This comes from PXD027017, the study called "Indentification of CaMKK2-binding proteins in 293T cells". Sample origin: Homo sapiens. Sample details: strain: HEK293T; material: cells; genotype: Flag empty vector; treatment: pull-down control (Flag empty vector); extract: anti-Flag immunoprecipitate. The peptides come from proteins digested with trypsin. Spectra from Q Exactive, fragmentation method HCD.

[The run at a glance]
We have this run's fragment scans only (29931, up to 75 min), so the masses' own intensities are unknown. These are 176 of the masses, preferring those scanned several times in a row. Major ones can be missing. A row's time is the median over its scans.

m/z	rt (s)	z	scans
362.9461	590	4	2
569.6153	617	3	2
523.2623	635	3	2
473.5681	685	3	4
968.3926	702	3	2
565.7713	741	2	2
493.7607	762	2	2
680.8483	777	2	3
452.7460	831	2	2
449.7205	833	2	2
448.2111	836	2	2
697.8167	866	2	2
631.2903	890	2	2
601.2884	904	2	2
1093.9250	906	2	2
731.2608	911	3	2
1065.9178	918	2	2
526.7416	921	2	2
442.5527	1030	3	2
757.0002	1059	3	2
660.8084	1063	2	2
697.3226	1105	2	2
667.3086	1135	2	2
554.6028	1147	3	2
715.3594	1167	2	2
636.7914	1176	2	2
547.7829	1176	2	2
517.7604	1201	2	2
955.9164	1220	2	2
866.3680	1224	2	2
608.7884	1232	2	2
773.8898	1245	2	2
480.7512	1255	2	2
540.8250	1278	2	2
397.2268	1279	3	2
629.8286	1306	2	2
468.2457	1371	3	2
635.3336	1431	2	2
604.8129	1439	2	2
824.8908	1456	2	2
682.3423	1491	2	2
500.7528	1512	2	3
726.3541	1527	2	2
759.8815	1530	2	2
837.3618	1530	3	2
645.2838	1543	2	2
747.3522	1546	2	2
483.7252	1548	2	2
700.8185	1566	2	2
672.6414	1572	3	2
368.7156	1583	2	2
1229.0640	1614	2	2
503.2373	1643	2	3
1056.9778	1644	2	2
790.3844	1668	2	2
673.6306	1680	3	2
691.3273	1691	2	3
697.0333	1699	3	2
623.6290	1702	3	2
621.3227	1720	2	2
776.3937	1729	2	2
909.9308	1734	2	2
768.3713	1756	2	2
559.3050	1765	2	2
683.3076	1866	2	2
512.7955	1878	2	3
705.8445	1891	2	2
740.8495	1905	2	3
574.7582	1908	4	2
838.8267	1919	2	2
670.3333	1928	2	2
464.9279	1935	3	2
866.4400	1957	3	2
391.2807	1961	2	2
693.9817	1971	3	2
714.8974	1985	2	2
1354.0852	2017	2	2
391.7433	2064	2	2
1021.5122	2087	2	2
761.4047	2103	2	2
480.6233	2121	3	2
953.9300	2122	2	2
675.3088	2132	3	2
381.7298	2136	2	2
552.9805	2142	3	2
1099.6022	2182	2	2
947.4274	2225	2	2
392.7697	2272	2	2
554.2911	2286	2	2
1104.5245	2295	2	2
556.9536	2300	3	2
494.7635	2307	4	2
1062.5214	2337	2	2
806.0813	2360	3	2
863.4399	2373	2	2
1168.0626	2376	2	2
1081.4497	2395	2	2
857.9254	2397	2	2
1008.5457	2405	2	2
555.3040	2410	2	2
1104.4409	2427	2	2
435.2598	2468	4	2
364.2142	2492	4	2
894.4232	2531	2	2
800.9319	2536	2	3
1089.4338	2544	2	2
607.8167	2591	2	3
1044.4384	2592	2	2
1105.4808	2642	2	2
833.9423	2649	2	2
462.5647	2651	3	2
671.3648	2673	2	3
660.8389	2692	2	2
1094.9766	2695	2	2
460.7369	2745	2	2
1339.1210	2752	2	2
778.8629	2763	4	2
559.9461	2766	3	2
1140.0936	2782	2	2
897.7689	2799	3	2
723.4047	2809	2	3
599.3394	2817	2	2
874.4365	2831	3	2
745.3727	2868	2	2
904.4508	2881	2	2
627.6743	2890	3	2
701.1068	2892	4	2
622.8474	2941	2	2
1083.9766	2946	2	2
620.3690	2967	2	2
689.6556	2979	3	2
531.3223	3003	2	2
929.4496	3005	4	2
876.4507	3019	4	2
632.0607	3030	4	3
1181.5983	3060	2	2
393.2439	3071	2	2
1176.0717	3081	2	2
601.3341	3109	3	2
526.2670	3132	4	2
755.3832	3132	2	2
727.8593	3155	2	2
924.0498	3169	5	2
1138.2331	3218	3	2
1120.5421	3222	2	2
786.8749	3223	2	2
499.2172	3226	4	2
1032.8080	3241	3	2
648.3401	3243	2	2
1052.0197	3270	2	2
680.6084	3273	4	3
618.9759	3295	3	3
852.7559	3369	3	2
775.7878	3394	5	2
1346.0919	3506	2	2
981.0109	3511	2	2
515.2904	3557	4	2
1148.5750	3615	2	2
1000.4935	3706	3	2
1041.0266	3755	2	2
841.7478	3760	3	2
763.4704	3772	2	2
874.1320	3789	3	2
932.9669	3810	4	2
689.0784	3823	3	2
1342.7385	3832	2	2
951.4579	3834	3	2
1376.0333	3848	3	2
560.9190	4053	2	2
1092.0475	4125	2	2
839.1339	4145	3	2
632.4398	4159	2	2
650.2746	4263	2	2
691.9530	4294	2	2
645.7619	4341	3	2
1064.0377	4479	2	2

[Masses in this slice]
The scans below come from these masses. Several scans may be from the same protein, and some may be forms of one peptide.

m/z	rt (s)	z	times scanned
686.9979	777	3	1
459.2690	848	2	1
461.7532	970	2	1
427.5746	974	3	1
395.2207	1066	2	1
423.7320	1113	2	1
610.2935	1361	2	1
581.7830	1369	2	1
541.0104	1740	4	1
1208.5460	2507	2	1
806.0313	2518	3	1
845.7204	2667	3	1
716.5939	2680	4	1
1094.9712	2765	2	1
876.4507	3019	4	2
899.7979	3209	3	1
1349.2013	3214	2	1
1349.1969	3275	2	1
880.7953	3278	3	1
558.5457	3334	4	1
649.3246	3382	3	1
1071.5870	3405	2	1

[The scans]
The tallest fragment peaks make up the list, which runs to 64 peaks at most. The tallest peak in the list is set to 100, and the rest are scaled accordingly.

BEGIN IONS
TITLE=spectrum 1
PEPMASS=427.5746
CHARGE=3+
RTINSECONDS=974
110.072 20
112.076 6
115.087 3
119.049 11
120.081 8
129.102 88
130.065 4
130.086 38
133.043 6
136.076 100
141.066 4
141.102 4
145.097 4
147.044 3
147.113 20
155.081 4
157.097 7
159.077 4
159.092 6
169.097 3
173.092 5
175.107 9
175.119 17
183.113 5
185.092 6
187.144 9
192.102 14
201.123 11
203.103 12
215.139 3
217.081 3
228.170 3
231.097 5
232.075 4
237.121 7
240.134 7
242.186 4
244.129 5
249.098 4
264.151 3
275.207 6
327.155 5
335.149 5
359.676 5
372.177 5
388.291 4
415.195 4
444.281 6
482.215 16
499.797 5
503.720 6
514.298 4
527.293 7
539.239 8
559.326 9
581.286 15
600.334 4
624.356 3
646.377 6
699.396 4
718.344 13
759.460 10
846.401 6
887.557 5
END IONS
Interpretation: YTEKLEEIKK
Certainty: 0.99
Other possibilities: none
Marked peaks: y1 at 147.11; y2 at 275.21; y3 at 388.29; y5 at 646.38; y6 at 759.46; y7 at 887.56; y7(2+) at 444.28; y9(2+) at 559.33; y1-H2O at 129.10; y1-NH3 at 130.09; y8-H2O(2+) at 499.80; a2 at 237.12; internal-LEE at 372.18; immonium Y at 136.08
Likely also present: TTAC[+57.0215]QHVFC[+57.0215]R/3 at m/z 427.19, with y1 at 175.12; b2 at 203.10; y2 at 335.15; y3 at 482.22; y4 at 581.29; y5 at 718.34; y6 at 846.40

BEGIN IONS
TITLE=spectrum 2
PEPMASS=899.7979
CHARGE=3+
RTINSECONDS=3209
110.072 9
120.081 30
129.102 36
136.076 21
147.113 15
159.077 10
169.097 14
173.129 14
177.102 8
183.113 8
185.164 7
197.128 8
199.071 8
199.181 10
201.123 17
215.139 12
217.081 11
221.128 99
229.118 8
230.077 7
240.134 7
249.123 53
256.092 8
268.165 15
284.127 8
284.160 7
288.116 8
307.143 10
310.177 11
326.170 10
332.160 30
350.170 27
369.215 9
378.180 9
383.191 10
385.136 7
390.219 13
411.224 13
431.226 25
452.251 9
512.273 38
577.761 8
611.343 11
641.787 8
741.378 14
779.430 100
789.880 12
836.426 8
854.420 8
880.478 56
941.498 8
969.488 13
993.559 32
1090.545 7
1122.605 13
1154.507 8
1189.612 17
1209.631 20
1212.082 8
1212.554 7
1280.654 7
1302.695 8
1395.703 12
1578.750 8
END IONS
Interpretation: TFTVTEK[+57.0215]PEVIDASELTPAVTTYK
Certainty: 0.30
Other possibilities: TFTVTE[+57.0215]KPEVIDASELTPAVTTYK [0.20]; TFTVTEKPE[+57.0215]VIDASELTPAVTTYK [0.20]
Marked peaks for the first candidate: y1 at 147.11; y2 at 310.18; y3 at 411.22; y4 at 512.27; y5 at 611.34; y7 at 779.43; y7(2+) at 390.22; y8 at 880.48; y9 at 993.56; y10 at 1122.61; y11 at 1209.63; y13 at 1395.70; b2 at 249.12; b3 at 350.17; b9 at 1090.55; b10 at 1189.61; b11 at 1302.70; y1-H2O at 129.10; b3-H2O at 332.16; b4-H2O at 431.23; a2 at 221.13; internal-AS at 159.08; internal-PA at 169.10; internal-TV-CO at 173.13; internal-TV-H2O at 183.11; internal-LT-H2O at 197.13; internal-SE-H2O at 199.07; internal-TV at 201.12; internal-LT at 215.14; internal-SE at 217.08; internal-EV at 229.12; internal-PAV at 268.17; internal-PEV at 326.17; internal-TPAV at 369.22; immonium F at 120.08; immonium Y at 136.08

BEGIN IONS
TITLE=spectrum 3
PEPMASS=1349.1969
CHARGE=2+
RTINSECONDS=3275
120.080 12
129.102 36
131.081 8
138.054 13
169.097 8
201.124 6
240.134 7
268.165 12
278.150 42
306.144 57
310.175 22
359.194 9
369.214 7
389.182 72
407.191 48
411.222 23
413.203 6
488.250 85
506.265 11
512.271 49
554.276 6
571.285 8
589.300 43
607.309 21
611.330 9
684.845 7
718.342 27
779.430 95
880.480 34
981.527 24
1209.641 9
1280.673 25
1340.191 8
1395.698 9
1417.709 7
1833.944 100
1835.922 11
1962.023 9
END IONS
Interpretation: [+57.0215]-TFTVTEKPEVIDASELTPAVTTYK
Certainty: 0.75
Other possibilities: none
Marked peaks: y2 at 310.18; y3 at 411.22; y4 at 512.27; y5 at 611.33; y7 at 779.43; y8 at 880.48; y11 at 1209.64; y12 at 1280.67; y13 at 1395.70; y17 at 1833.94; y18 at 1962.02; y18(2+) at 981.53; b2 at 306.14; b3 at 407.19; b4 at 506.27; b5 at 607.31; b12 at 1417.71; y1-H2O at 129.10; b3-H2O at 389.18; b4-H2O at 488.25; b5-H2O at 589.30; b6-H2O at 718.34; a1 at 131.08; a2 at 278.15; parent-H2O(2+) at 1340.19; internal-PA at 169.10; internal-TV at 201.12; internal-PAV at 268.17; internal-TEK at 359.19; internal-TPAV at 369.21; immonium F at 120.08

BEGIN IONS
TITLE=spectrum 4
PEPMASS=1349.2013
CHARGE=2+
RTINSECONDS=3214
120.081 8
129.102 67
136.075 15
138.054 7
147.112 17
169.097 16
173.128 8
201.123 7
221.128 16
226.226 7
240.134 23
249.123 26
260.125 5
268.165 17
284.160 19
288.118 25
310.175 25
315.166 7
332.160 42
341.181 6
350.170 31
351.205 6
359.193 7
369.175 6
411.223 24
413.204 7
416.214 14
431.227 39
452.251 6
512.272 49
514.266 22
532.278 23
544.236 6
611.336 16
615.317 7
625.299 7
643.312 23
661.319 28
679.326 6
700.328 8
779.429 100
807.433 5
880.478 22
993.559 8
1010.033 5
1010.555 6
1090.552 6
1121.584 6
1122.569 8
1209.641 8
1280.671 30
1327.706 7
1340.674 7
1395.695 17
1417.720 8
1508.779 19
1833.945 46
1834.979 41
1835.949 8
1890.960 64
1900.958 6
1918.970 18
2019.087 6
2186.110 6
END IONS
Interpretation: TFTVTEKPE[+57.0215]VIDASELTPAVTTYK
Certainty: 0.60
Other possibilities: TFTVTEK[+57.0215]PEVIDASELTPAVTTYK [0.15]
Marked peaks for the first candidate: y1 at 147.11; y2 at 310.18; y3 at 411.22; y4 at 512.27; y5 at 611.34; y7 at 779.43; y8 at 880.48; y9 at 993.56; y11 at 1209.64; y12 at 1280.67; y13 at 1395.70; y14 at 1508.78; y17 at 1890.96; y18(2+) at 1010.03; b2 at 249.12; b3 at 350.17; b6 at 679.33; b7 at 807.43; b9 at 1090.55; b12 at 1417.72; b17 at 1918.97; b20 at 2186.11; y1-H2O at 129.10; b3-H2O at 332.16; b4-H2O at 431.23; b5-H2O at 532.28; b6-H2O at 661.32; b17-H2O at 1900.96; a2 at 221.13; parent-NH3(2+) at 1340.67; internal-PA at 169.10; internal-TV-CO at 173.13; internal-TV at 201.12; internal-PAV at 268.17; internal-ASE at 288.12; internal-TEK-H2O at 341.18; internal-TEK at 359.19; immonium F at 120.08; immonium Y at 136.08

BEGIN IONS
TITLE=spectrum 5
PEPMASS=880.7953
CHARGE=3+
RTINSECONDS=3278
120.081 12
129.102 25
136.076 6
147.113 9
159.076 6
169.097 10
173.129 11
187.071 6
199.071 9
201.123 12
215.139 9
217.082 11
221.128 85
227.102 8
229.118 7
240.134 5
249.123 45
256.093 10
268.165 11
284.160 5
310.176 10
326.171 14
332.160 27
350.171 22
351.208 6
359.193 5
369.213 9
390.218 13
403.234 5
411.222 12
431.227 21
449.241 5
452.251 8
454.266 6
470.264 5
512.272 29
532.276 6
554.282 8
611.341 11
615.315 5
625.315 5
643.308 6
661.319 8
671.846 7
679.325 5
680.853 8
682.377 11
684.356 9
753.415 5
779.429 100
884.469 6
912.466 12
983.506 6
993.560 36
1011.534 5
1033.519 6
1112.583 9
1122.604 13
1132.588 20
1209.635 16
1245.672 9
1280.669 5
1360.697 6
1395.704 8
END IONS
Interpretation: TFTVTEKPEVIDASELTPAVTTYK
Certainty: 0.99
Other possibilities: none
Marked peaks: y1 at 147.11; y2 at 310.18; y3 at 411.22; y4 at 512.27; y5 at 611.34; y6 at 682.38; y7 at 779.43; y7(2+) at 390.22; y9 at 993.56; y10 at 1122.60; y11 at 1209.64; y12 at 1280.67; y13 at 1395.70; b2 at 249.12; b3 at 350.17; b4 at 449.24; b6 at 679.33; b9 at 1033.52; b10 at 1132.59; b11 at 1245.67; b12 at 1360.70; b12(2+) at 680.85; y1-H2O at 129.10; b3-H2O at 332.16; b4-H2O at 431.23; b5-H2O at 532.28; b6-H2O at 661.32; b12-H2O(2+) at 671.85; a2 at 221.13; internal-AS at 159.08; internal-PA at 169.10; internal-TV-CO at 173.13; internal-DA at 187.07; internal-SE-H2O at 199.07; internal-TV at 201.12; internal-LT at 215.14; internal-SE at 217.08; internal-PE at 227.10; internal-EV at 229.12; internal-PAV at 268.17; internal-PEV at 326.17; internal-TEK at 359.19; internal-TPAV at 369.21; internal-KPEV at 454.27; internal-PAVTT at 470.26; internal-PEVID at 554.28; internal-PEVIDA at 625.32; immonium F at 120.08; immonium Y at 136.08

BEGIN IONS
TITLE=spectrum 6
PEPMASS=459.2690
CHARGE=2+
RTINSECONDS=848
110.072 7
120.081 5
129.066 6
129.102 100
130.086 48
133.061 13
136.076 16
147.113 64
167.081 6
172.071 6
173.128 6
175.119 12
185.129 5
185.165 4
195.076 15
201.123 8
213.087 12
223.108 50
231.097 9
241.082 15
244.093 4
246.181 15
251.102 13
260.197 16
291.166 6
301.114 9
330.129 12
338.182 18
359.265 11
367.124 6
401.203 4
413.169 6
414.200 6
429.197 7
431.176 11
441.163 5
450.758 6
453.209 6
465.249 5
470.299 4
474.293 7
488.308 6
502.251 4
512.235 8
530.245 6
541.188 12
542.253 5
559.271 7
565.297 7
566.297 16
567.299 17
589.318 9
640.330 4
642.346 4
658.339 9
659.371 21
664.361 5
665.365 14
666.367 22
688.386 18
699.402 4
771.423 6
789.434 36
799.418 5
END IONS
Interpretation: KTVDDVIK
Certainty: 0.99
Other possibilities: none
Marked peaks: y1 at 147.11; y2 at 260.20; y3 at 359.27; y4 at 474.29; y5 at 589.32; y6 at 688.39; y7 at 789.43; b5 at 559.27; b6 at 658.34; b7 at 771.42; y1-H2O at 129.10; y1-NH3 at 130.09; b6-H2O at 640.33; parent-NH3(2+) at 450.76; internal-VDD at 330.13; internal-VDDV at 429.20; internal-TVDD at 431.18

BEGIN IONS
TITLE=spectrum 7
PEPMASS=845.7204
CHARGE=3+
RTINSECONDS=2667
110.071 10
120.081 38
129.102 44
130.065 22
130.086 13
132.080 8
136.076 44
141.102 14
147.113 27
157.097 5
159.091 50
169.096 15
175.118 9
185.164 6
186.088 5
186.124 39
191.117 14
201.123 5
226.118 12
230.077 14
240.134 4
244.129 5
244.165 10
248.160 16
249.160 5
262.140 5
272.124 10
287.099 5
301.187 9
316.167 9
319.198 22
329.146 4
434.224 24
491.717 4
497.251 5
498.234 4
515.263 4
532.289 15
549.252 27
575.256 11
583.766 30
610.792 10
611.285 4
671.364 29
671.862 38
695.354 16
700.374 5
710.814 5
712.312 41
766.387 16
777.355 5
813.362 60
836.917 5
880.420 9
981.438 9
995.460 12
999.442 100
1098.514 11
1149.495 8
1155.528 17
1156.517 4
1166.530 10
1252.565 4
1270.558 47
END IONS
Interpretation: [+57.0215]-AFKQYANDNGVDGVWTYDDATK
Certainty: 0.60
Other possibilities: AFK[+57.0215]QYANDNGVDGVWTYDDATK [0.10]
Marked peaks for the first candidate: y1 at 147.11; y2 at 248.16; y3 at 319.20; y4 at 434.22; y5 at 549.25; y6 at 712.31; y7 at 813.36; y8 at 999.44; y9 at 1098.51; y10 at 1155.53; y11 at 1270.56; b4 at 532.29; b5 at 695.35; b6 at 766.39; b7 at 880.42; b8 at 995.46; b8(2+) at 498.23; b10 at 1166.53; b10(2+) at 583.77; y1-H2O at 129.10; y1-NH3 at 130.09; y3-H2O at 301.19; y8-H2O at 981.44; y8-NH3(2+) at 491.72; b4-NH3 at 515.26; b10-NH3 at 1149.50; b10-NH3(2+) at 575.26; b13-NH3(2+) at 710.81; internal-GV at 157.10; internal-AN at 186.09; internal-ND at 230.08; internal-GVD at 272.12; internal-DNG at 287.10; internal-GVDG at 329.15; immonium F at 120.08; immonium Y at 136.08; immonium W at 159.09

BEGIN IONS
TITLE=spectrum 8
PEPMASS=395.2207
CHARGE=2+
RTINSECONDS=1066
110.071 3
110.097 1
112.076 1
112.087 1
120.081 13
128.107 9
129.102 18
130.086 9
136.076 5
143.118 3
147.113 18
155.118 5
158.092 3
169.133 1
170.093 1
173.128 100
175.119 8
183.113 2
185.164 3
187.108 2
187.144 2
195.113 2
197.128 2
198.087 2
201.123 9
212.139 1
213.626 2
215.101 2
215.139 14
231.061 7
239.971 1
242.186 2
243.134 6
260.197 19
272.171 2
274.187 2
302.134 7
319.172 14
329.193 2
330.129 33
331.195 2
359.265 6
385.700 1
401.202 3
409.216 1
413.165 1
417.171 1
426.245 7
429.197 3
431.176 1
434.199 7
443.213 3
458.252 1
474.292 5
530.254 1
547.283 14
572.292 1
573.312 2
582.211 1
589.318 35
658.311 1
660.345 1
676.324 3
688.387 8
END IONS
Relative to scan 6, this peptide measures about 128.10 Da lighter. Recurring here: scan 6's y1, y2, y3, y4, y5 and y6. Moved by the same mass: that scan's b5 to 431.18 (b4 here).
Interpretation: TVDDVIK
Certainty: 0.99
Other possibilities: none
Marked peaks: y1 at 147.11; y2 at 260.20; y3 at 359.27; y4 at 474.29; y5 at 589.32; y6 at 688.39; b2 at 201.12; b4 at 431.18; y1-H2O at 129.10; y1-NH3 at 130.09; y2-H2O at 242.19; y5-NH3 at 572.29; b2-H2O at 183.11; b4-H2O at 413.17; a2 at 173.13; internal-VD-CO at 187.11; internal-VD at 215.10; internal-DD at 231.06; internal-VDD at 330.13; internal-VDDV at 429.20; internal-DDVI at 443.21

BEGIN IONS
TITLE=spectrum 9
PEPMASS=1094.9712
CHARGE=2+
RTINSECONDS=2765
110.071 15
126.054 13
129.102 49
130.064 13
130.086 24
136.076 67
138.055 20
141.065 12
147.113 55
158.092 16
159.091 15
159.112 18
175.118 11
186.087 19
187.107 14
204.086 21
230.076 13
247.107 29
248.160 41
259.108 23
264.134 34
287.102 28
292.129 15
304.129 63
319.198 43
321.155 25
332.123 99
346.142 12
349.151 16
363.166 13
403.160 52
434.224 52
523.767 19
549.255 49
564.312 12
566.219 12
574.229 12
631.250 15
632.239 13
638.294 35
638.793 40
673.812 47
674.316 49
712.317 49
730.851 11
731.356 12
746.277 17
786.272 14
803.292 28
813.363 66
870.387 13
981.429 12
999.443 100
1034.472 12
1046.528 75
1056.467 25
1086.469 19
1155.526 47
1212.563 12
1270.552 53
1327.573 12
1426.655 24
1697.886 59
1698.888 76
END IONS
Interpretation: QYAND[+57.0215]NGVDGVWTYDDATK
Certainty: 0.45
Other possibilities: [+57.0215]-QYANDNGVDGVWTYDDATK [0.10]
Marked peaks for the first candidate: y1 at 147.11; y2 at 248.16; y3 at 319.20; y4 at 434.22; y5 at 549.26; y6 at 712.32; y7 at 813.36; y8 at 999.44; y10 at 1155.53; y11 at 1270.55; y13 at 1426.66; b2 at 292.13; b3 at 363.17; y1-H2O at 129.10; y1-NH3 at 130.09; y8-H2O at 981.43; b3-NH3 at 346.14; b5-H2O at 631.25; b6-NH3 at 746.28; b7-NH3 at 803.29; a2 at 264.13; parent-NH3(2+) at 1086.47; internal-AN-CO at 158.09; internal-AN at 186.09; internal-YAN at 349.15; immonium Y at 136.08; immonium W at 159.09

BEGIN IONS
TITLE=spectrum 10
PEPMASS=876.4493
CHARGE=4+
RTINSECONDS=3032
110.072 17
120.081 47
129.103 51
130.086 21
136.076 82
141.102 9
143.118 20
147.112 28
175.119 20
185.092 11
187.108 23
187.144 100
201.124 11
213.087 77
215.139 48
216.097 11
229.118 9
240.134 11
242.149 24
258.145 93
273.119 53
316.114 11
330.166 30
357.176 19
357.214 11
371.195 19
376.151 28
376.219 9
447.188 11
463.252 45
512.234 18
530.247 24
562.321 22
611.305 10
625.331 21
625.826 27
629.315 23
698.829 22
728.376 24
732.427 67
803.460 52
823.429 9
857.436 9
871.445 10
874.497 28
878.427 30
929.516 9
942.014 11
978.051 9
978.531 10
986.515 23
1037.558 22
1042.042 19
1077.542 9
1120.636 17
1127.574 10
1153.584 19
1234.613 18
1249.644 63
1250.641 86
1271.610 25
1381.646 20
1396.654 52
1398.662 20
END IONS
Interpretation: TLDAEVVEKPAKEETVVENATPDYAAGLVSTQK
Certainty: 0.90
Other possibilities: none
Marked peaks: y1 at 147.11; y3 at 376.22; y4 at 463.25; y5 at 562.32; y7 at 732.43; y8 at 803.46; y9 at 874.50; y10 at 1037.56; y12 at 1249.64; y12(2+) at 625.33; b2 at 215.14; b3 at 330.17; b5 at 530.25; b6 at 629.32; b7 at 728.38; b8 at 857.44; b21(2+) at 1127.57; y1-H2O at 129.10; y1-NH3 at 130.09; y2-NH3 at 258.15; y24-H2O(2+) at 1250.64; b5-H2O at 512.23; b6-H2O at 611.31; a2 at 187.14; internal-PD-CO at 185.09; internal-VS at 187.11; internal-TV at 201.12; internal-PD at 213.09; internal-LD at 229.12; internal-AGL at 242.15; internal-DAE at 316.11; internal-VEK at 357.21; internal-PDY at 376.15; internal-PDYA at 447.19; immonium Y at 136.08

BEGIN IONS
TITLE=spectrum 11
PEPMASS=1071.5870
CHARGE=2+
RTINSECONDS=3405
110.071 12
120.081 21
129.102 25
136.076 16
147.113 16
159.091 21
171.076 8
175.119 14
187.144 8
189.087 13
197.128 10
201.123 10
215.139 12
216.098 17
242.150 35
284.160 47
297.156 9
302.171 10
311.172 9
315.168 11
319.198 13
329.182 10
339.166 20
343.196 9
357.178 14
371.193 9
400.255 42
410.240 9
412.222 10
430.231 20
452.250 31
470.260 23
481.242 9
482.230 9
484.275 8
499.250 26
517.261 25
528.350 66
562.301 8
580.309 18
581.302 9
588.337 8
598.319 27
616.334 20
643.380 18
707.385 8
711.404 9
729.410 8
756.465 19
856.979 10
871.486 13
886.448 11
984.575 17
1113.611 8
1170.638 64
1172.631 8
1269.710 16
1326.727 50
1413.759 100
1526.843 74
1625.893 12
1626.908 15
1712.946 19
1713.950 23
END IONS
Interpretation: STLQSVISGVGELDLDKGPVK
Certainty: 0.99
Other possibilities: none
Marked peaks: y1 at 147.11; y4 at 400.26; y5 at 528.35; y6 at 643.38; y7 at 756.47; y8 at 871.49; y9 at 984.58; y10 at 1113.61; y11 at 1170.64; y12 at 1269.71; y13 at 1326.73; y14 at 1413.76; y14(2+) at 707.39; y15 at 1526.84; y16 at 1625.89; y17 at 1712.95; y17(2+) at 856.98; b2 at 189.09; b3 at 302.17; b4 at 430.23; b5 at 517.26; b6 at 616.33; b7 at 729.41; y1-H2O at 129.10; b2-H2O at 171.08; b3-H2O at 284.16; b4-H2O at 412.22; b5-H2O at 499.25; b6-H2O at 598.32; b7-H2O at 711.40; a6 at 588.34; internal-TL-CO at 187.14; internal-PV at 197.13; internal-IS at 201.12; internal-TL at 215.14; internal-QS at 216.10; internal-LQ at 242.15; internal-QSV-H2O at 297.16; internal-LQS-H2O at 311.17; internal-QSV at 315.17; internal-LQS at 329.18; internal-TLQ at 343.20; y16 M+1 at 1626.91; y17 M+1 at 1713.95

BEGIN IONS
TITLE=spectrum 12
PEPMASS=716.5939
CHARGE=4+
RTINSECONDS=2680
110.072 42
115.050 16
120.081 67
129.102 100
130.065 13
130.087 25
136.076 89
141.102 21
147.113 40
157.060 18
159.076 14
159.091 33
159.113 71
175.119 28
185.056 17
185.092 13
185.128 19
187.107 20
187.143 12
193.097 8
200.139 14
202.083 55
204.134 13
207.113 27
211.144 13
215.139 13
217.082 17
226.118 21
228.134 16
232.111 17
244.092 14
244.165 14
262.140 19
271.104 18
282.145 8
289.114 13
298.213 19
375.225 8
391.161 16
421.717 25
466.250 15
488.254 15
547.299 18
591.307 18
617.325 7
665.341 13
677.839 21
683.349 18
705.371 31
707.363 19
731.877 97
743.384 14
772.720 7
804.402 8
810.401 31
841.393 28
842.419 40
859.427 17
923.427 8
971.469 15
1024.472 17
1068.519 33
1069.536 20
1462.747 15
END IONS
Interpretation: SNSFNSTFEHHLPPSPLEHGTPFQR
Certainty: 0.90
Other possibilities: none
Marked peaks: y1 at 175.12; y4 at 547.30; y6 at 705.37; y7(2+) at 421.72; y8 at 971.47; y10(2+) at 591.31; y12(2+) at 683.35; y13 at 1462.75; y13(2+) at 731.88; y13(3+) at 488.25; y16(3+) at 617.33; b2 at 202.08; b3 at 289.11; b2-NH3 at 185.06; b3-H2O at 271.10; internal-PPS at 282.15; immonium H at 110.07; immonium F at 120.08

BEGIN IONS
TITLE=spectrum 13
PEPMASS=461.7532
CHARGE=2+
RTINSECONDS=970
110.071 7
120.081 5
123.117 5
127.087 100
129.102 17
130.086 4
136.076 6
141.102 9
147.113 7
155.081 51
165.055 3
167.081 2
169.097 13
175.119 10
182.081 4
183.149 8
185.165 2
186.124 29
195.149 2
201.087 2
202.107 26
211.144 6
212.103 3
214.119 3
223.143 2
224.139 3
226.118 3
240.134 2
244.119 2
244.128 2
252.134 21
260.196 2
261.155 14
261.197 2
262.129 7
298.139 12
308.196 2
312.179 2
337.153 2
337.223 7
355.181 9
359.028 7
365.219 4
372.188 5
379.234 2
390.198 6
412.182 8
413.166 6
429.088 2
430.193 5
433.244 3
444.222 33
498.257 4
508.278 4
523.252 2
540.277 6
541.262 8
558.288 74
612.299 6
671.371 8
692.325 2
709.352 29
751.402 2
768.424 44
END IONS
Interpretation: GPPLPAENK
Certainty: 0.99
Other possibilities: none
Marked peaks: y1 at 147.11; y2 at 261.16; y3 at 390.20; y5 at 558.29; y6 at 671.37; y7 at 768.42; y8(2+) at 433.24; b2 at 155.08; b3 at 252.13; b4 at 365.22; y1-H2O at 129.10; y1-NH3 at 130.09; y2-NH3 at 244.13; y3-H2O at 372.19; y5-H2O at 540.28; y5-NH3 at 541.26; y7-NH3 at 751.40; a2 at 127.09; a3 at 224.14; a4 at 337.22; internal-PA-CO at 141.10; internal-PA at 169.10; internal-PL-CO at 183.15; internal-AE at 201.09; internal-PL at 211.14; internal-PAE at 298.14; internal-PPL at 308.20; internal-PLPA at 379.23; internal-PAEN at 412.18; internal-PLPAE at 508.28

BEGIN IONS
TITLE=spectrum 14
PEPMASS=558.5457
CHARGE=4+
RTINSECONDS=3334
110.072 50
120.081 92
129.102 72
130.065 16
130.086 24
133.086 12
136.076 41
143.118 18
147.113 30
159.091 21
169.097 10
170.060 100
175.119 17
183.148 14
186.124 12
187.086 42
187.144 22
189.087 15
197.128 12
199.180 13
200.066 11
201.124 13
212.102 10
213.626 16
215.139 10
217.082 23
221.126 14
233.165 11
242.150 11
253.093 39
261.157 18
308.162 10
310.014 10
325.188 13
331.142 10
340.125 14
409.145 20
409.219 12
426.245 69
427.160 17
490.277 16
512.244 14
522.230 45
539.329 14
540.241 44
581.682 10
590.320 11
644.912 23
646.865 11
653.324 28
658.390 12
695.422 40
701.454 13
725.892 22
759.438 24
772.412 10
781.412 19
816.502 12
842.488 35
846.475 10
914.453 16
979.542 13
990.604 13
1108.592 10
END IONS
Interpretation: DHSSLLQGTLAEHFGVLPGPR
Certainty: 0.99
Other possibilities: none
Marked peaks: y1 at 175.12; y4 at 426.25; y4(2+) at 213.63; y5 at 539.33; y7 at 695.42; y8 at 842.49; y9 at 979.54; y9(2+) at 490.28; y10 at 1108.59; y11(2+) at 590.32; y12(2+) at 646.87; y14(2+) at 725.89; b2 at 253.09; b3 at 340.13; b4 at 427.16; b5 at 540.24; b6 at 653.32; y4-NH3 at 409.22; y15-NH3(2+) at 781.41; b4-H2O at 409.15; b5-H2O at 522.23; a5 at 512.24; internal-TL-CO at 187.14; internal-TL-H2O at 197.13; internal-SL at 201.12; internal-TL at 215.14; internal-LQ at 242.15; immonium H at 110.07; immonium F at 120.08

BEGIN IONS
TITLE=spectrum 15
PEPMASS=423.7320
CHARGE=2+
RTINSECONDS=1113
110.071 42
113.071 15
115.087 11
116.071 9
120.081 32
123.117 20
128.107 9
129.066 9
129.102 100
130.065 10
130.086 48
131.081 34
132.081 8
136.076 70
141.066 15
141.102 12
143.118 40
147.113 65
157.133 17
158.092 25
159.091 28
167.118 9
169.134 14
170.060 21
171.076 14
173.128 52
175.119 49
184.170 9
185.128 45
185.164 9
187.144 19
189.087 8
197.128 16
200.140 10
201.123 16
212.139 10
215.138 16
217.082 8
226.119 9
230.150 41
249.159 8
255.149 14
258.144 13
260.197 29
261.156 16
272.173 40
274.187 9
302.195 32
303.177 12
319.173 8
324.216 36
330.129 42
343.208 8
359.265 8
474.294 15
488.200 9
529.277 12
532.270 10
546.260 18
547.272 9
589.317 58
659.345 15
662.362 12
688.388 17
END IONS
Compared with scan 8, the neutral mass is about 57.02 Da heavier. Recurring here: scan 8's y1, y2, y3, y4, y5 and y6. Shifted by that mass: that scan's b2 to 258.14, b4 to 488.20.
Interpretation: [+57.0215]-TVDDVIK
Certainty: 0.80
Other possibilities: none
Marked peaks: y1 at 147.11; y2 at 260.20; y3 at 359.27; y4 at 474.29; y5 at 589.32; y6 at 688.39; b2 at 258.14; b4 at 488.20; y1-H2O at 129.10; y1-NH3 at 130.09; a1 at 131.08; a2 at 230.15; internal-VDD at 330.13

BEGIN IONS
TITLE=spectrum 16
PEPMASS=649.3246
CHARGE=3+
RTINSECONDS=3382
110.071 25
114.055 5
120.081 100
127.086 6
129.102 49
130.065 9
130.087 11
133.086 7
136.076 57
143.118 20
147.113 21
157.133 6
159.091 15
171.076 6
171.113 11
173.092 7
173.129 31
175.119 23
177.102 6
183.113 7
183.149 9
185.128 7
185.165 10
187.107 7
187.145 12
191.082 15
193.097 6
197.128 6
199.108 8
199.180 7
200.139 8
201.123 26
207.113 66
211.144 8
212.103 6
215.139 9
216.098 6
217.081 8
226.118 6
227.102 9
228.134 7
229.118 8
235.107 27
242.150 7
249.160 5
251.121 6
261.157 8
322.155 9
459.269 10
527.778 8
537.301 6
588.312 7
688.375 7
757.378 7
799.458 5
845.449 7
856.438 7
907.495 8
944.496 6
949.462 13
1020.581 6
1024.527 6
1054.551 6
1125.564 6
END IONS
Interpretation: SFVSISEATDC[+57.0215]LVDFKK
Certainty: 0.90
Other possibilities: none
Marked peaks: y1 at 147.11; y4 at 537.30; y8 at 1024.53; y9 at 1125.56; y15(2+) at 856.44; b2 at 235.11; y1-H2O at 129.10; y1-NH3 at 130.09; a2 at 207.11; immonium F at 120.08

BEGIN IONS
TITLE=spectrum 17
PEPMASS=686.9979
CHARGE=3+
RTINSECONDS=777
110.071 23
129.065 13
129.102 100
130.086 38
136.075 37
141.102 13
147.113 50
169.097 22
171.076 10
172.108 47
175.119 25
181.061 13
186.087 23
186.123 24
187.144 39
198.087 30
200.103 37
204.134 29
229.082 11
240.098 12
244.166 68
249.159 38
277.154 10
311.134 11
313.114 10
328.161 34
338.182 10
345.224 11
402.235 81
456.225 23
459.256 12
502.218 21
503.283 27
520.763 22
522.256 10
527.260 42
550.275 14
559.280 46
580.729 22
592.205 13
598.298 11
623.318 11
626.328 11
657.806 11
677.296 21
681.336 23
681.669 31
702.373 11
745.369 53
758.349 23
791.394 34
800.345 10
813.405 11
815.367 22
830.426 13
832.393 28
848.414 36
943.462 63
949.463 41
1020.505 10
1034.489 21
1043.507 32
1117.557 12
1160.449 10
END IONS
Interpretation: [+57.0215]-AAQQAASSSGQGQQAQTPTGK
Certainty: 0.90
Other possibilities: none
Marked peaks: y1 at 147.11; y2 at 204.13; y4 at 402.24; y5 at 503.28; y7 at 702.37; y8 at 830.43; b1 at 129.07; b2 at 200.10; b3 at 328.16; b4 at 456.23; b5 at 527.26; b6 at 598.30; y1-H2O at 129.10; y1-NH3 at 130.09; y2-H2O at 186.12; y8-NH3 at 813.41; y16-NH3(2+) at 758.35; b3-NH3 at 311.13; a2 at 172.11; parent-NH3(3+) at 681.34; parent-NH3(3+) M+1 at 681.67

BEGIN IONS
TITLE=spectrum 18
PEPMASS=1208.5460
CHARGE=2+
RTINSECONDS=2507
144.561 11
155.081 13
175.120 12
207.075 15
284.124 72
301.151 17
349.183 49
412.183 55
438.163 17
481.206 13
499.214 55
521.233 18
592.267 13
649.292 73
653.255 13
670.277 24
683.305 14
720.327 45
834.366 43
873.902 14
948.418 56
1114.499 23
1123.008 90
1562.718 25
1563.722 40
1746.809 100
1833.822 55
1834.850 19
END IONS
Interpretation: GNPGEQSPSPEQFINNAGAGDSSR
Certainty: 0.99
Other possibilities: none
Marked peaks: y1 at 175.12; y3 at 349.18; y5 at 521.23; y6 at 592.27; y7 at 649.29; y8 at 720.33; y9 at 834.37; y10 at 948.42; y15 at 1562.72; y17 at 1746.81; y17(2+) at 873.90; y18 at 1833.82; y22(2+) at 1123.01; b7 at 670.28; y22-NH3(2+) at 1114.50; b5-NH3 at 438.16; b7-NH3 at 653.26; internal-PG at 155.08; internal-PGE at 284.12; internal-PGEQ at 412.18; internal-PGEQS at 499.21; y15 M+1 at 1563.72

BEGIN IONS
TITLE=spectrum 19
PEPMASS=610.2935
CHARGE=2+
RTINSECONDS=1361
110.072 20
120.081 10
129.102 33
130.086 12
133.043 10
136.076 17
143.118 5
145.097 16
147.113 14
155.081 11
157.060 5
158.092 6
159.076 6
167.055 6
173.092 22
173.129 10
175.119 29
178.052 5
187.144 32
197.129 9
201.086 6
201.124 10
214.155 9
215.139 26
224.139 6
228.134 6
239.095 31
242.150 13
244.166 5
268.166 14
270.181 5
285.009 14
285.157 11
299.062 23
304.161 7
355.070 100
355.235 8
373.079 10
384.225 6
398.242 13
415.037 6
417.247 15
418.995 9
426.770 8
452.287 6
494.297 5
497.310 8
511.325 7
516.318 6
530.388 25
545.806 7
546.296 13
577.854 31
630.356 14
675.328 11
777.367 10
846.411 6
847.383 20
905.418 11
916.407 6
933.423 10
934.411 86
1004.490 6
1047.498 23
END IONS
Interpretation: ATISD[+57.0215]EEIER
Certainty: 0.70
Other possibilities: none
Marked peaks: y1 at 175.12; y2 at 304.16; y3 at 417.25; y4 at 546.30; y5 at 675.33; y6 at 847.38; y7 at 934.41; y8 at 1047.50; b2 at 173.09; y1-NH3 at 158.09; y7-H2O at 916.41; b2-H2O at 155.08; b3-H2O at 268.17; a2 at 145.10

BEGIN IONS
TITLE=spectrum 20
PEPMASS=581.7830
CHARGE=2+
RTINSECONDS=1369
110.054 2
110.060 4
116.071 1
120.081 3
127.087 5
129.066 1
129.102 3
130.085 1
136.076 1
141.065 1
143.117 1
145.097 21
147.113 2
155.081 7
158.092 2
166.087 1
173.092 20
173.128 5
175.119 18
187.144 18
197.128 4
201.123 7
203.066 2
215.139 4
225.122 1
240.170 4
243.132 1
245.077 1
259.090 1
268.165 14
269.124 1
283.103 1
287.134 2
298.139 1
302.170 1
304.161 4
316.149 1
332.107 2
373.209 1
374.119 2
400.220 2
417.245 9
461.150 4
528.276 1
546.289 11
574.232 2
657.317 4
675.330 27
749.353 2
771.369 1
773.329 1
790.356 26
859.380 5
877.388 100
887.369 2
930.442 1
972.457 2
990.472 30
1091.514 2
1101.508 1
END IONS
Interpretation: ATISDEEIER
Certainty: 0.99
Other possibilities: none
Marked peaks: y1 at 175.12; y2 at 304.16; y3 at 417.25; y4 at 546.29; y5 at 675.33; y6 at 790.36; y7 at 877.39; y8 at 990.47; y9 at 1091.51; b2 at 173.09; b4 at 373.21; y1-NH3 at 158.09; y2-NH3 at 287.13; y3-NH3 at 400.22; y4-H2O at 528.28; y5-H2O at 657.32; y6-NH3 at 773.33; y7-H2O at 859.38; y8-H2O at 972.46; b2-H2O at 155.08; b3-H2O at 268.17; a2 at 145.10; internal-IS-CO at 173.13; internal-TI-CO at 187.14; internal-TI-H2O at 197.13; internal-IS at 201.12; internal-SD at 203.07; internal-TI at 215.14; internal-EI-H2O at 225.12; internal-EI at 243.13; internal-DE at 245.08; internal-EE at 259.09; internal-ISD-H2O at 298.14; internal-TIS at 302.17; internal-ISD at 316.15; internal-SDE at 332.11; internal-DEE at 374.12; internal-SDEE at 461.15

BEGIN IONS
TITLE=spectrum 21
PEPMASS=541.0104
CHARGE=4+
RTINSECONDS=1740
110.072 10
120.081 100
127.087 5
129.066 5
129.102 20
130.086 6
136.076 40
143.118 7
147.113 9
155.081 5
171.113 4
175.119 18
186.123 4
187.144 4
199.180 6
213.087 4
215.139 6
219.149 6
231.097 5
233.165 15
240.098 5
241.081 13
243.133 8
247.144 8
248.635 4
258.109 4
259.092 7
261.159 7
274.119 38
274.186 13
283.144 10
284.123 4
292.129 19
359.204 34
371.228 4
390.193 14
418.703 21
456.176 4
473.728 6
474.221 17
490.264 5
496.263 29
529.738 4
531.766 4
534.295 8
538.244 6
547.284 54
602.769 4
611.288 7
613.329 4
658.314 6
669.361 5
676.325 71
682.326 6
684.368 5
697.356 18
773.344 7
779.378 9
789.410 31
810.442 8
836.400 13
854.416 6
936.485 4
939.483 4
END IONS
Interpretation: KIEYYLEEEQGPADHPSR
Certainty: 0.99
Other possibilities: none
Marked peaks: y1 at 175.12; y3 at 359.20; y4 at 496.26; y4(2+) at 248.64; y5 at 611.29; y6 at 682.33; y7 at 779.38; y7(2+) at 390.19; y8 at 836.40; y8(2+) at 418.70; b3 at 371.23; b4 at 534.30; b5 at 697.36; b6 at 810.44; b7 at 939.48; y9-H2O(2+) at 473.73; y9-NH3(2+) at 474.22; y10-H2O(2+) at 538.24; y11-H2O(2+) at 602.77; a5 at 669.36; internal-PAD at 284.12; internal-EYY at 456.18; immonium H at 110.07; immonium Y at 136.08

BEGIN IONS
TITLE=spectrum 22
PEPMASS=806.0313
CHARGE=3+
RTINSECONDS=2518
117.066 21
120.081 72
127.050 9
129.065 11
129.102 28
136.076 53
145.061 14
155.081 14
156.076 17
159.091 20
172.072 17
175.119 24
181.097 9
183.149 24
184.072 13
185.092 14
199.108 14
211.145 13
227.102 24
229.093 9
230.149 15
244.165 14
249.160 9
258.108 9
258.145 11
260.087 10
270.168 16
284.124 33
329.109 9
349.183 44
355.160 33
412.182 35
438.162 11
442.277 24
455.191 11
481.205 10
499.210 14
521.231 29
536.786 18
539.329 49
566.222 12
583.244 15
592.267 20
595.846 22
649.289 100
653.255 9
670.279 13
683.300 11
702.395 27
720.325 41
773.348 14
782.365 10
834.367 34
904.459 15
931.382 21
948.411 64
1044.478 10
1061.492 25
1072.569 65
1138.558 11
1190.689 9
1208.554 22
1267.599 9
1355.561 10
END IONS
Same neutral mass as scan 18, in a different charge state and at about the same time. Shared peaks include that scan's y1, y3, y5, y6, y7, y8, y9 and y10.
Interpretation: GNPGEQSPSPEQFINNAGAGDSSR
Certainty: 0.99
Other possibilities: none
Marked peaks: y1 at 175.12; y3 at 349.18; y5 at 521.23; y6 at 592.27; y7 at 649.29; y8 at 720.33; y9 at 834.37; y10 at 948.41; y11 at 1061.49; y12 at 1208.55; b2 at 172.07; b5 at 455.19; b6 at 583.24; b7 at 670.28; y10-NH3 at 931.38; y11-NH3 at 1044.48; y15-NH3(2+) at 773.35; b5-NH3 at 438.16; b6-NH3 at 566.22; b7-NH3 at 653.26; internal-AG at 129.07; internal-PG at 155.08; internal-SP at 185.09; internal-PE-CO at 199.11; internal-PE at 227.10; internal-NN at 229.09; internal-EQ at 258.11; internal-GDS at 260.09; internal-PGE at 284.12; internal-PEQ at 355.16; internal-PGEQ at 412.18; internal-PGEQS at 499.21; immonium F at 120.08

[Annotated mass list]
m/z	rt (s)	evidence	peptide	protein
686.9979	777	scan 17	[+57.0215]-AAQQAASSSGQGQQAQTPTGK	CSNK1A1
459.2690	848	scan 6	KTVDDVIK	CHMP2B
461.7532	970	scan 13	GPPLPAENK	CEP41
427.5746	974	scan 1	YTEKLEEIKK	CEP41
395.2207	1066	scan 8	TVDDVIK	CHMP2B
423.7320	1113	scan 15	[+57.0215]-TVDDVIK (uncertain)	CHMP2B, if the peptide is right
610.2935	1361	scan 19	ATISD[+57.0215]EEIER (uncertain)	CHMP2B, if the peptide is right
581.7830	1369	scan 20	ATISDEEIER	CHMP2B
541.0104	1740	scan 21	KIEYYLEEEQGPADHPSR	CEP41
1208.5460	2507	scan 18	GNPGEQSPSPEQFINNAGAGDSSR	CEP41
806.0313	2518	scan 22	GNPGEQSPSPEQFINNAGAGDSSR	CEP41
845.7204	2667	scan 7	[+57.0215]-AFKQYANDNGVDGVWTYDDATK (uncertain)	spg of Streptococcus sp., a contaminant, if the peptide is right
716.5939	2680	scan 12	SNSFNSTFEHHLPPSPLEHGTPFQR	RPRD2
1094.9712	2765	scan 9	QYAND[+57.0215]NGVDGVWTYDDATK (only a guess)	spg of Streptococcus sp., a contaminant, if the peptide is right
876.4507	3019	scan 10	TLDAEVVEKPAKEETVVENATPDYAAGLVSTQK	NELFA
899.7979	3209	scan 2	TFTVTEK[+57.0215]PEVIDASELTPAVTTYK (only a guess)	spg of Streptococcus sp., a contaminant, if the peptide is right
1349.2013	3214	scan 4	TFTVTEKPE[+57.0215]VIDASELTPAVTTYK (uncertain)	spg of Streptococcus sp., a contaminant, if the peptide is right
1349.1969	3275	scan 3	[+57.0215]-TFTVTEKPEVIDASELTPAVTTYK (uncertain)	spg of Streptococcus sp., a contaminant, if the peptide is right
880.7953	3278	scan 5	TFTVTEKPEVIDASELTPAVTTYK	spg of Streptococcus sp., a contaminant
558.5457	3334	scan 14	DHSSLLQGTLAEHFGVLPGPR	RPRD2
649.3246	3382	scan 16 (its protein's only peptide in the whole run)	SFVSISEATDC[+57.0215]LVDFKK	UIMC1 (rests on one peptide)
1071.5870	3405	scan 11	STLQSVISGVGELDLDKGPVK	CEP41

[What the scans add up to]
- Scans 1, 11, 13, 18, 21 and 22: 5 peptides of Centrosomal protein of 41 kDa (CEP41, Q9BYV8). These scans cover residues 39-48, 113-157, 291-299 and 309-326 of its 373 residues.
- Scans 6, 8 and 20: 3 peptides of Charged multivesicular body protein 2b (CHMP2B, Q9UQN3). These scans cover residues 8-15 and 196-205 of its 213 residues. Scans 15 and 19 may belong here too.
- Scans 12 and 14: 2 peptides of Regulation of nuclear pre-mRNA domain-containing protein 2 (RPRD2, Q5VT52). These scans cover residues 1183-1207 and 1327-1347 of its 1461 residues.